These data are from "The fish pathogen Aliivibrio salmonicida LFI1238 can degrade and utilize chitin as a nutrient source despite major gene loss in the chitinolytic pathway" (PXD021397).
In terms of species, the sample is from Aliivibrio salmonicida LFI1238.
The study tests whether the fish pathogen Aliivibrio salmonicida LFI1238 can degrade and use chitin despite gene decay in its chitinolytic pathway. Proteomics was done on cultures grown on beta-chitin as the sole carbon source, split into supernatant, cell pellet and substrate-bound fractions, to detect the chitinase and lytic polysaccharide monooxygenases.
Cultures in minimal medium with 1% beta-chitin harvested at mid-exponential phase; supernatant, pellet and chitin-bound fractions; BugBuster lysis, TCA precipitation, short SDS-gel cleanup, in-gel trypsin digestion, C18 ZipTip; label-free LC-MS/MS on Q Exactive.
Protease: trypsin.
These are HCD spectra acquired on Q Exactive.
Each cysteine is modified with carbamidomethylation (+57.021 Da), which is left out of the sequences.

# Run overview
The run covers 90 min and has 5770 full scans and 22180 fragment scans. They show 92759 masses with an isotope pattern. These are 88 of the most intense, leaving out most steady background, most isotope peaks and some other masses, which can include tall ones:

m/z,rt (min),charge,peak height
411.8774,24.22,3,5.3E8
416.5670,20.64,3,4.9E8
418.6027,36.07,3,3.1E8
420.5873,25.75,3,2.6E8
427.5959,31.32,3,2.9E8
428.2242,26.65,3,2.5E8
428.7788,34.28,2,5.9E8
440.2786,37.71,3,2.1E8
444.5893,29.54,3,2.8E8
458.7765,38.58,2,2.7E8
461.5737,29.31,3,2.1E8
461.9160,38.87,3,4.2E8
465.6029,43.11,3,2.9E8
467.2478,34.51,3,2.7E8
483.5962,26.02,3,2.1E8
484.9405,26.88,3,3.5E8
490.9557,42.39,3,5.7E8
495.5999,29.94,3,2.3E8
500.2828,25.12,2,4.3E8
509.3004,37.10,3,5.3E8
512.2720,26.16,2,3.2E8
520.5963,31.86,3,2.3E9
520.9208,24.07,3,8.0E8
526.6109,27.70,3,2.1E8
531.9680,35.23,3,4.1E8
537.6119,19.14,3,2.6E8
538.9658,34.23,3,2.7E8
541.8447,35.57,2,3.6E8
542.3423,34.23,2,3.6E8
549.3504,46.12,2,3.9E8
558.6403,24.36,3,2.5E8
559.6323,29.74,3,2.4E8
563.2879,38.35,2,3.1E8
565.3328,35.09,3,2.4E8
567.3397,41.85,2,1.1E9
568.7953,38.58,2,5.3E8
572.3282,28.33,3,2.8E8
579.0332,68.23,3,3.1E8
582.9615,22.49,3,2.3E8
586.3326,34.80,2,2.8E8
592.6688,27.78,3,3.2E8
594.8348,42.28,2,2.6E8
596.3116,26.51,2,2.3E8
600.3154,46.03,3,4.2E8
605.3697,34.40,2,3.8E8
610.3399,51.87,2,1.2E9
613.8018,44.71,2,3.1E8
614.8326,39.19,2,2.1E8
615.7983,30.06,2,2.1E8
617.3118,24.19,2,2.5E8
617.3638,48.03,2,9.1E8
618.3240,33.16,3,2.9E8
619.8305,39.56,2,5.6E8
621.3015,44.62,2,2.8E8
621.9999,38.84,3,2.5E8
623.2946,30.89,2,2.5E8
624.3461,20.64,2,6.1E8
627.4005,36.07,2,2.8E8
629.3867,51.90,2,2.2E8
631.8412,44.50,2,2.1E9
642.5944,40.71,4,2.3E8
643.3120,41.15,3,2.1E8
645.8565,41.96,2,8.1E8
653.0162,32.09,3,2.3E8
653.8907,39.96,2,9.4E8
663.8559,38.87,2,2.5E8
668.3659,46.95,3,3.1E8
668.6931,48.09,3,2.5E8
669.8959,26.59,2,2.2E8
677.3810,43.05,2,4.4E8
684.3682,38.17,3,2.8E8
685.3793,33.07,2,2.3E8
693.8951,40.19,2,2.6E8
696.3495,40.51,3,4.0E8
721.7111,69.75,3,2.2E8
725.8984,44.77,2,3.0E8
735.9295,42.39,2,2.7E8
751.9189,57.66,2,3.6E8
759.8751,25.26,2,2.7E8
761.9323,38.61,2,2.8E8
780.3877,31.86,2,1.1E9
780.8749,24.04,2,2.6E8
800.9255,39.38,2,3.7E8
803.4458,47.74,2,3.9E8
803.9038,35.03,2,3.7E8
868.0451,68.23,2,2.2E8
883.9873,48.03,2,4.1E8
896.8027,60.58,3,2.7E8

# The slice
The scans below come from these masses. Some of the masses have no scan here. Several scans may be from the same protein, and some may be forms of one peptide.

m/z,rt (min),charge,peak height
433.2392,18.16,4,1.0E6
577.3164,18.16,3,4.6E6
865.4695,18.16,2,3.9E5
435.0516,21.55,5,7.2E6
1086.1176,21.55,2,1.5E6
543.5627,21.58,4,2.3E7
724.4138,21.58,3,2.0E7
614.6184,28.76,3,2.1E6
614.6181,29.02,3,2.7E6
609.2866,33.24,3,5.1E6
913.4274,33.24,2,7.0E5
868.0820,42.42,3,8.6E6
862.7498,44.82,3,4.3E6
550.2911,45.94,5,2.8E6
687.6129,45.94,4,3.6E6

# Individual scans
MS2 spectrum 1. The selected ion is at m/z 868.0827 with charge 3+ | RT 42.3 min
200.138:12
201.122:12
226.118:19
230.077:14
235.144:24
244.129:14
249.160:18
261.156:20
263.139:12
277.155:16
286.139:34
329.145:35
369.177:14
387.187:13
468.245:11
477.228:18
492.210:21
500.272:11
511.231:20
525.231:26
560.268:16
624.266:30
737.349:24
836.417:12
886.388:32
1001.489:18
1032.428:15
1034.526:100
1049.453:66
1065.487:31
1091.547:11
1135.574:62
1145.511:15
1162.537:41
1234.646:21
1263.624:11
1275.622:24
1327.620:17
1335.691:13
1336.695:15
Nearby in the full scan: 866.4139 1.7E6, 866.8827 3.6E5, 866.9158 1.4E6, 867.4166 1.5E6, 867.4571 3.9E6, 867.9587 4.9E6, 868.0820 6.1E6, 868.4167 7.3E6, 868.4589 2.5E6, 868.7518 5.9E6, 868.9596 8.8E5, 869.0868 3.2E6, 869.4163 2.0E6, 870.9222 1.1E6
Potential peptides:
* GEVNKEDNYIIYVNDVIM(+15.99)TDKN: 99%
Protein: Exported protein (VSAL_II0288, B6EQR4)
Ions assigned:
261.156	y2 +KN
477.228	y4 +TD
624.266	y5 +M(+15.99)
737.349	y6 +I
369.177	y6 2+
836.417	y7 +V
1065.487	y9 +ND
1327.620	y11 +YV
286.139	b3 +GEV
886.388	b8
1049.453	b9 +Y
525.231	b9 2+
1162.537	b10 +I
1275.622	b11 +I
244.129	y2-NH3
560.268	y5-CH4SO
1001.489	y9-CH4SO
1263.624	y11-CH4SO
1032.428	b9-NH3
1145.511	b10-NH3
230.077	internal DN
235.144	internal YV-CO
249.160	internal YI-CO
263.139	internal YV
277.155	internal YI
329.145	internal VND
492.210	internal YVND
Looks chimeric with: GLDLTVTPAGGETFVTR, charge 2, m/z 867.46; its peaks: b5 500.272, y10 1034.526, y11 1135.574, y12 1234.646, y13 1335.691

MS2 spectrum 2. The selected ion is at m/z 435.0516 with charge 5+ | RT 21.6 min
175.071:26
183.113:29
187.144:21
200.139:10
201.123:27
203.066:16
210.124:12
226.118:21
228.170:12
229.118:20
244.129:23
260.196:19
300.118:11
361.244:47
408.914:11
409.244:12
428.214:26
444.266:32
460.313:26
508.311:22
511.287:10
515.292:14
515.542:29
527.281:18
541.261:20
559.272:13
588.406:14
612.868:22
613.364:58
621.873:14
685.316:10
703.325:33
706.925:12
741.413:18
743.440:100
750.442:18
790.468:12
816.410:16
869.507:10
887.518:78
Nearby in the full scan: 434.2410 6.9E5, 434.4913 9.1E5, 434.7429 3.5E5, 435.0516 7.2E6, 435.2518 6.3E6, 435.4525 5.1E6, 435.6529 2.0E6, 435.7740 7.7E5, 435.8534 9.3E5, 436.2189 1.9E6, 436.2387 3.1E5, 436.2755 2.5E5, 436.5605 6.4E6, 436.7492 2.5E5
Potential peptides:
* IDSDKLSGLQVKPSDKVTIK: 99%
Protein: Exported protein (VSAL_II0288, B6EQR4)
Ions assigned:
260.196	y2 +IK
361.244	y3 +T
460.313	y4 +V
588.406	y5 +K
790.468	y7 +SD
887.518	y8 +P
444.266	y8 2+
508.311	y9 2+ +K
621.873	y11 2+ +QV
706.925	y13 2+ +GL
750.442	y14 2+ +S
229.118	b2 +ID
559.272	b5 +SDK
816.410	b8 +LSG
869.507	y8-H2O
612.868	y11-H2O 2+
613.364	y11-NH3 2+
541.261	b5-H2O
201.123	a2
175.071	internal DS-CO
203.066	internal DS
228.170	internal VK
244.129	internal DK
300.118	internal PSD
428.214	internal KPSD
527.281	internal PSDKV

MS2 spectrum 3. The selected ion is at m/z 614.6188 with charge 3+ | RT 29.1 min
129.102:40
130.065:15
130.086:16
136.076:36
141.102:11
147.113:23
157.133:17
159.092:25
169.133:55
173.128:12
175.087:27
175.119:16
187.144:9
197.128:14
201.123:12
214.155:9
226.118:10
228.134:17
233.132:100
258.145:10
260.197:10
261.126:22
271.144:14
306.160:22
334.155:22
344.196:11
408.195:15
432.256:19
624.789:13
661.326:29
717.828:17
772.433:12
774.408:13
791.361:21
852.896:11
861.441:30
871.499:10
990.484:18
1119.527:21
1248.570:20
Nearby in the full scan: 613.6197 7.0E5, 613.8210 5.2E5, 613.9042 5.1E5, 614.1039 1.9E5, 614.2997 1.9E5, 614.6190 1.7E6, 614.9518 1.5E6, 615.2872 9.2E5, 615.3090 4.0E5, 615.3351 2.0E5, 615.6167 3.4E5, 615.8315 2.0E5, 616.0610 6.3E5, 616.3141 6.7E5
Potential peptides:
* M(+15.99)IFWEEESLNDREK: 99%
Protein: Plasmid stabilization system protein (VSAL_p840_53, B6ET24)
Ions assigned:
147.113	y1 +K
432.256	y3 +RE
661.326	y5 +ND
774.408	y6 +L
861.441	y7 +S
990.484	y8 +E
1119.527	y9 +E
1248.570	y10 +E
624.789	y10 2+
717.828	y11 2+ +W
791.361	y12 2+ +F
261.126	b2 +M(+15.99)I
408.195	b3 +F
129.102	y1-H2O
130.086	y1-NH3
258.145	y2-H2O
197.128	b2-CH4SO
344.196	b3-CH4SO
233.132	a2
173.128	internal SL-CO
201.123	internal SL
228.134	internal LN
306.160	internal FW-CO
334.155	internal FW
159.092	Imm-W

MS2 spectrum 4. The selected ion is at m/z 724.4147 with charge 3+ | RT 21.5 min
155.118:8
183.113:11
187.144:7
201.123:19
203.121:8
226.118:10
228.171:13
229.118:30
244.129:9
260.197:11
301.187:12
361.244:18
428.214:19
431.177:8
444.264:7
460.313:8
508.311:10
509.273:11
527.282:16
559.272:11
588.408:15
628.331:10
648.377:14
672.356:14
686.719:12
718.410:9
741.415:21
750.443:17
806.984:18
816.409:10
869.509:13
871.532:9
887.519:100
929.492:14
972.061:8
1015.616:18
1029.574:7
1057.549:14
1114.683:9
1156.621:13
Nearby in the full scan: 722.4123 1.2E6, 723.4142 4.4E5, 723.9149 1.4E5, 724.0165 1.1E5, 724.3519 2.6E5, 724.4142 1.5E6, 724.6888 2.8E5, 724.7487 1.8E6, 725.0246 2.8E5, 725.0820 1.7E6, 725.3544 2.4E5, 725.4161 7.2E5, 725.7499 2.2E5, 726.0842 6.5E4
Same neutral mass as scan 2, in a different charge state and at about the same time. The peaks in common include scan 2's y2, y3, y4, y5, y8, y8 2+, y9 2+ and y14 2+.
Potential peptides:
* IDSDKLSGLQVKPSDKVTIK: 99%
Protein: Exported protein (VSAL_II0288, B6EQR4)
Ions assigned:
260.197	y2 +IK
361.244	y3 +T
460.313	y4 +V
588.408	y5 +K
887.519	y8 +PSD
444.264	y8 2+
1015.616	y9 +K
508.311	y9 2+
1114.683	y10 +V
750.443	y14 2+
806.984	y15 2+ +L
972.061	y18 2+ +SDK
648.377	y18 3+
1029.574	y19 2+ +D
686.719	y19 3+
229.118	b2 +ID
431.177	b4 +SD
559.272	b5 +K
672.356	b6 +L
816.409	b8 +SG
929.492	b9 +L
1057.549	b10 +Q
1156.621	b11 +V
869.509	y8-H2O
201.123	a2
718.410	precursor-H2O 3+
228.171	internal VK
244.129	internal DK
428.214	internal KPSD
527.282	internal PSDKV
628.331	internal PSDKVT

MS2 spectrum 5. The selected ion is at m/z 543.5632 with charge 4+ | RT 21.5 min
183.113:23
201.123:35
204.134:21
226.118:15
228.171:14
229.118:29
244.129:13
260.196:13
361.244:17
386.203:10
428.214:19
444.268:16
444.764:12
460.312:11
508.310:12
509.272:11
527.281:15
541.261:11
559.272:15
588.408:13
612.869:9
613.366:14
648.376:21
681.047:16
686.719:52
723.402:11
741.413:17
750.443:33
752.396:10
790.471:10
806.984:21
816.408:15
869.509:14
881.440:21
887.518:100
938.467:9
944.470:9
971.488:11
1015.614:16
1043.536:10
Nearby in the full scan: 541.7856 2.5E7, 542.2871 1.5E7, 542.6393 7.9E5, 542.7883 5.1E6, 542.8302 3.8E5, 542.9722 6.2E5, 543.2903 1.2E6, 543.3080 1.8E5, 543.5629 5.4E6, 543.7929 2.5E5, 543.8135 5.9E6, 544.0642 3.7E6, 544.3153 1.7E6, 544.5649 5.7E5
The same neutral mass as scan 4, in a different charge state and at about the same time. Recurring here: scan 4's y5, y8, y9, y9 2+, y14 2+, y15 2+, y18 3+ and y19 3+.
Potential peptides:
* IDSDKLSGLQVKPSDKVTIK: 99%
Protein: Exported protein (VSAL_II0288, B6EQR4)
Ions assigned:
260.196	y2 +IK
361.244	y3 +T
460.312	y4 +V
588.408	y5 +K
790.471	y7 +SD
887.518	y8 +P
1015.614	y9 +K
508.310	y9 2+
750.443	y14 2+
806.984	y15 2+ +L
648.376	y18 3+ +SDK
686.719	y19 3+ +D
229.118	b2 +ID
559.272	b5 +SDK
816.408	b8 +LSG
869.509	y8-H2O
612.869	y11-H2O 2+
613.366	y11-NH3 2+
541.261	b5-H2O
201.123	a2
228.171	internal VK
244.129	internal DK
386.203	internal SGLQ
428.214	internal KPSD
527.281	internal PSDKV

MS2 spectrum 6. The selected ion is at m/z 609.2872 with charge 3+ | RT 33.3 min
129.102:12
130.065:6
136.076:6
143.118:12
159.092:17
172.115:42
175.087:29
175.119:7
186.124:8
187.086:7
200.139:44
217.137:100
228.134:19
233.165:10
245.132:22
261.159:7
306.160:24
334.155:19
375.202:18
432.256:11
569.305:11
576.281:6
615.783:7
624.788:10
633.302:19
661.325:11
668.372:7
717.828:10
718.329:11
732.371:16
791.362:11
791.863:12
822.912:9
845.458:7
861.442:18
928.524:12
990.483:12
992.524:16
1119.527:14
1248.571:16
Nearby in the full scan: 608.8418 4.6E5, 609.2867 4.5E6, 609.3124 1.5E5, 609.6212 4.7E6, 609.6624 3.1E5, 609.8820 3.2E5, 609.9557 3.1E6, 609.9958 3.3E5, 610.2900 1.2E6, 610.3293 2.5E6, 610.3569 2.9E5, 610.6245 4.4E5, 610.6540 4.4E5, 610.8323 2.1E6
Relative to scan 3, the neutral mass is about 15.99 Da lighter. Recurring here: that scan's y5, y7, y8, y9, y10, y10 2+, y11 2+ and y12 2+. Moved by the same mass: scan 3's b2 to 245.132.
Potential peptides:
* MIFWEEESLNDREK: 99%
Protein: Plasmid stabilization system protein (VSAL_p840_53, B6ET24)
Ions assigned:
432.256	y3 +REK
661.325	y5 +ND
861.442	y7 +SL
990.483	y8 +E
1119.527	y9 +E
1248.571	y10 +E
624.788	y10 2+
717.828	y11 2+ +W
791.362	y12 2+ +F
245.132	b2 +MI
129.102	y1-H2O
615.783	y10-H2O 2+
217.137	a2
576.281	internal IFWE
159.092	Imm-W
718.329	y11 2+ 13C
791.863	y12 2+ 13C

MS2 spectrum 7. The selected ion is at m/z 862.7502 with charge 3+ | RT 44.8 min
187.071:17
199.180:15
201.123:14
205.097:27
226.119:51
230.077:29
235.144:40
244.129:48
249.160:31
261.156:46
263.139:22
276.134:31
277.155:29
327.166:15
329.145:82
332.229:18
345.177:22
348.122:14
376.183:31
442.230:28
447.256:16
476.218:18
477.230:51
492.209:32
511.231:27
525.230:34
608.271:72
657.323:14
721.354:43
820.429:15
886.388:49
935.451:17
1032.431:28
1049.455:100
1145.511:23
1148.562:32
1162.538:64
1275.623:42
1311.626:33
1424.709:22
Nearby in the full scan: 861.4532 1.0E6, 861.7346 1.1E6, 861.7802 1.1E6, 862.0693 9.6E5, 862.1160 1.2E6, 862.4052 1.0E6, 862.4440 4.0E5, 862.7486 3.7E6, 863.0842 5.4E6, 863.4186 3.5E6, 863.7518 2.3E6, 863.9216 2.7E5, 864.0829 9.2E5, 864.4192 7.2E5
Compared with scan 1, the neutral mass is about 16.00 Da lighter. Shared peaks include that scan's b8, b9, b9 2+, b10, b11, y2 and y4. Shifted by that mass: scan 1's y5 to 608.271, y6 to 721.354, y7 to 820.429, y11 to 1311.626.
Potential peptides:
* GEVNKEDNYIIYVNDVIMTDKN: 99%
Protein: Exported protein (VSAL_II0288, B6EQR4)
Ions assigned:
261.156	y2 +KN
376.183	y3 +D
477.230	y4 +T
608.271	y5 +M
721.354	y6 +I
820.429	y7 +V
935.451	y8 +D
1148.562	y10 +VN
1311.626	y11 +Y
1424.709	y12 +I
187.071	b2 +GE
657.323	b6
886.388	b8 +DN
1049.455	b9 +Y
525.230	b9 2+
1162.538	b10 +I
1275.623	b11 +I
244.129	y2-NH3
1032.431	b9-NH3
1145.511	b10-NH3
230.077	internal DN
235.144	internal YV-CO
249.160	internal YI-CO
263.139	internal YV
277.155	internal YI
327.166	internal TDK-H2O
329.145	internal VND
345.177	internal TDK
348.122	internal MTD
442.230	internal NDVI
476.218	internal MTDK
492.209	internal YVND

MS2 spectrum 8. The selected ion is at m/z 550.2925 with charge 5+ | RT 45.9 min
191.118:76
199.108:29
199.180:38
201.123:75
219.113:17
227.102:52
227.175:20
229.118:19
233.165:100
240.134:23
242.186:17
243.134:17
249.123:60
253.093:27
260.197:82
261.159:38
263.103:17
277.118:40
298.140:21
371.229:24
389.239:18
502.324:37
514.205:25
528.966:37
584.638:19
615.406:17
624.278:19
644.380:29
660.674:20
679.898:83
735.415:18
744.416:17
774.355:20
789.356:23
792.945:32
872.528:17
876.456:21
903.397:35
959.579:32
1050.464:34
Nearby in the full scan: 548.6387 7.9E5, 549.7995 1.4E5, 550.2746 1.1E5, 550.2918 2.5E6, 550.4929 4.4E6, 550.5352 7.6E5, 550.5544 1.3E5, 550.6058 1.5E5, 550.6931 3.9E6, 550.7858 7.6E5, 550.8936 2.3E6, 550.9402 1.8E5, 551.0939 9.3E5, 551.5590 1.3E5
Potential peptides:
* IFEFLHDFNPEAAEKTDKIIELK: 90%
Protein: Plasmid stabilization system protein (VSAL_p840_53, B6ET24)
Ions assigned:
260.197	y2 +LK
389.239	y3 +E
502.324	y4 +I
615.406	y5 +I
959.579	y8 +TDK
644.380	y11 2+ +AEK
679.898	y12 2+ +A
744.416	y13 2+ +E
792.945	y14 2+ +P
528.966	y14 3+
261.159	b2 +IF
242.186	y2-H2O
371.229	y3-H2O
735.415	y13-H2O 2+
233.165	a2
199.108	internal PE-CO
199.180	internal II-CO
227.102	internal PE
227.175	internal II
243.134	internal IE
249.123	internal FE-CO
253.093	internal HD
263.103	internal DF
277.118	internal FE
298.140	internal PEA
514.205	internal HDFN

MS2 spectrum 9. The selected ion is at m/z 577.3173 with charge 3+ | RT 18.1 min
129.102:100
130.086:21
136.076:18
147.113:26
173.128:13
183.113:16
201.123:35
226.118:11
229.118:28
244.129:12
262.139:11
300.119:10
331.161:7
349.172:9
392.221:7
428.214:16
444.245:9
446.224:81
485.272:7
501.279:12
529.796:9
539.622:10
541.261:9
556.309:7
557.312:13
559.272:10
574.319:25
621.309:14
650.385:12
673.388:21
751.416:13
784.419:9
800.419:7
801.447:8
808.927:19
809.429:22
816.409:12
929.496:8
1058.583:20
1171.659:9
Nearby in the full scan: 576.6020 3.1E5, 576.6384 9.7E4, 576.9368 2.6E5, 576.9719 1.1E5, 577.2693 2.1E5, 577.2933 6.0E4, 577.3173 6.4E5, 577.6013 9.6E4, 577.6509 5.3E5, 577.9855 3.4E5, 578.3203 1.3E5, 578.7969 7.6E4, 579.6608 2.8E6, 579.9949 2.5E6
Compared with scan 2, this peptide measures about 441.29 Da lighter. Shared peaks include that scan's b2, b5 and b8. Moved by the same mass, divided by the ion's charge: that scan's y5 to 147.113 (y1 here), y7 to 349.172 (y3 here), y8 to 446.224 (y4 here), y14 2+ to 529.796 (y10 2+ here).
Potential peptides:
* IDSDKLSGLQVKPSDK: 99%
Protein: Exported protein (VSAL_II0288, B6EQR4)
Ions assigned:
147.113	y1 +K
262.139	y2 +D
349.172	y3 +S
446.224	y4 +P
574.319	y5 +K
673.388	y6 +V
801.447	y7 +Q
1058.583	y10 +SGL
529.796	y10 2+
1171.659	y11 +L
650.385	y12 2+ +K
751.416	y14 2+ +SD
501.279	y14 3+
808.927	y15 2+ +D
539.622	y15 3+
229.118	b2 +ID
559.272	b5 +SDK
816.409	b8 +LSG
929.496	b9 +L
129.102	y1-H2O
130.086	y1-NH3
244.129	y2-H2O
331.161	y3-H2O
428.214	y4-H2O
556.309	y5-H2O
784.419	y7-NH3
392.221	y7-H2O 2+
800.419	y15-NH3 2+
541.261	b5-H2O
201.123	a2
300.119	internal PSD
444.245	internal SDKL
809.429	y15 2+ 13C

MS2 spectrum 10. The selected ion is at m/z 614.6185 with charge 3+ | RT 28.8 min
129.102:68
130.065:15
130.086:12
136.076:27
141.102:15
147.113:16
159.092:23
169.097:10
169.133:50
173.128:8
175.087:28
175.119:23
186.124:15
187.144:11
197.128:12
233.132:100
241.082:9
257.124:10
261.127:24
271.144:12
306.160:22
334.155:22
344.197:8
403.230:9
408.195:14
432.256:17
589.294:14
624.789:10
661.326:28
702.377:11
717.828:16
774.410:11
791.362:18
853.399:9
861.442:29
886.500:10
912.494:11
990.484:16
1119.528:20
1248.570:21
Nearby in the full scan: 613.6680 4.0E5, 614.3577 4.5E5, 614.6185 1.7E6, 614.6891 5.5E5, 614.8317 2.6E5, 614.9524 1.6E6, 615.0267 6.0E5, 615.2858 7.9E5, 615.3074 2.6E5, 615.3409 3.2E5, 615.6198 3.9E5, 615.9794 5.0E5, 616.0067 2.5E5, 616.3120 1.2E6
The same precursor as scan 3 and at about the same time. Shared peaks include that scan's y6, y7, y8, y9, y10, y10 2+, y11 2+ and y12 2+.
Potential peptides:
* M(+15.99)IFWEEESLNDREK: 99%
Protein: Plasmid stabilization system protein (VSAL_p840_53, B6ET24)
Ions assigned:
147.113	y1 +K
432.256	y3 +RE
661.326	y5 +ND
774.410	y6 +L
861.442	y7 +S
990.484	y8 +E
1119.528	y9 +E
1248.570	y10 +E
624.789	y10 2+
717.828	y11 2+ +W
791.362	y12 2+ +F
261.127	b2 +M(+15.99)I
408.195	b3 +F
129.102	y1-H2O
130.086	y1-NH3
197.128	b2-CH4SO
344.197	b3-CH4SO
233.132	a2
306.160	internal FW-CO
334.155	internal FW
159.092	Imm-W

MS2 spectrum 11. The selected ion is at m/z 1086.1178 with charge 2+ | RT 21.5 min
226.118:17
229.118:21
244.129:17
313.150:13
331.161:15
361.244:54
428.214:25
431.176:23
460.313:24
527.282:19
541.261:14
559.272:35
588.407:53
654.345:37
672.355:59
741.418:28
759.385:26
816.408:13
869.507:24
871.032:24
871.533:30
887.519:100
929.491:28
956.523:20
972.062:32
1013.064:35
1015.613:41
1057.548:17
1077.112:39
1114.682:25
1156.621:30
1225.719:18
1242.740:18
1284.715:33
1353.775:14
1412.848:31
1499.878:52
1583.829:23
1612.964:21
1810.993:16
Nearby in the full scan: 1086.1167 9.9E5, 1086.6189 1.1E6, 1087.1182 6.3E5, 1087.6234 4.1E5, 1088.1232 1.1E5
The same neutral mass as scan 2, at another charge and at about the same time. Recurring here: scan 2's b2, b5, b8, y3, y4, y5 and y8.
Potential peptides:
* IDSDKLSGLQVKPSDKVTIK: 99%
Protein: Exported protein (VSAL_II0288, B6EQR4)
Ions assigned:
361.244	y3 +TIK
460.313	y4 +V
588.407	y5 +K
887.519	y8 +PSD
1015.613	y9 +K
1114.682	y10 +V
1242.740	y11 +Q
1412.848	y13 +GL
1499.878	y14 +S
1612.964	y15 +L
871.032	y16 2+ +K
972.062	y18 2+ +SD
229.118	b2 +ID
431.176	b4 +SD
559.272	b5 +K
672.355	b6 +L
759.385	b7 +S
816.408	b8 +G
929.491	b9 +L
1057.548	b10 +Q
1156.621	b11 +V
1284.715	b12 +K
1583.829	b15 +PSD
1810.993	b17 +KV
956.523	b18 2+ +T
1013.064	b19 2+ +I
869.507	y8-H2O
1225.719	y11-NH3
541.261	b5-H2O
654.345	b6-H2O
1077.112	precursor-H2O 2+
244.129	internal DK
313.150	internal SDK-H2O
331.161	internal SDK
428.214	internal KPSD
527.282	internal PSDKV
871.533	y16 2+ 13C

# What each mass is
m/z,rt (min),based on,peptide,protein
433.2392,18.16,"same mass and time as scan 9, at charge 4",IDSDKLSGLQVKPSDK,Exported protein (B6EQR4)
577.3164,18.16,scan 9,IDSDKLSGLQVKPSDK,Exported protein (B6EQR4)
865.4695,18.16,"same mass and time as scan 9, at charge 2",IDSDKLSGLQVKPSDK,Exported protein (B6EQR4)
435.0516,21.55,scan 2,IDSDKLSGLQVKPSDKVTIK,Exported protein (B6EQR4)
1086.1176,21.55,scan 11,IDSDKLSGLQVKPSDKVTIK,Exported protein (B6EQR4)
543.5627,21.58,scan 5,IDSDKLSGLQVKPSDKVTIK,Exported protein (B6EQR4)
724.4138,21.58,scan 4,IDSDKLSGLQVKPSDKVTIK,Exported protein (B6EQR4)
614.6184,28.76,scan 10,M(+15.99)IFWEEESLNDREK,Plasmid stabilization system protein (B6ET24)
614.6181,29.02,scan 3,M(+15.99)IFWEEESLNDREK,Plasmid stabilization system protein (B6ET24)
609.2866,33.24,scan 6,MIFWEEESLNDREK,Plasmid stabilization system protein (B6ET24)
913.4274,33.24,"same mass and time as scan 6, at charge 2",MIFWEEESLNDREK,Plasmid stabilization system protein (B6ET24)
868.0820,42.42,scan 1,GEVNKEDNYIIYVNDVIM(+15.99)TDKN,Exported protein (B6EQR4)
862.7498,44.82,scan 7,GEVNKEDNYIIYVNDVIMTDKN,Exported protein (B6EQR4)
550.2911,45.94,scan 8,IFEFLHDFNPEAAEKTDKIIELK,Plasmid stabilization system protein (B6ET24)
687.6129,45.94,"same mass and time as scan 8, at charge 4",IFEFLHDFNPEAAEKTDKIIELK,Plasmid stabilization system protein (B6ET24)

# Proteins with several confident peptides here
- Scans 1, 2, 4, 5, 7, 9 and 11: 3 peptides of Exported protein (VSAL_II0288, B6EQR4). These scans cover residues 85-126 of its 126 residues.
- Scans 3, 6, 8 and 10: 2 peptides of Plasmid stabilization system protein (VSAL_p840_53, B6ET24). These scans cover residues 1-37 of its 92 residues.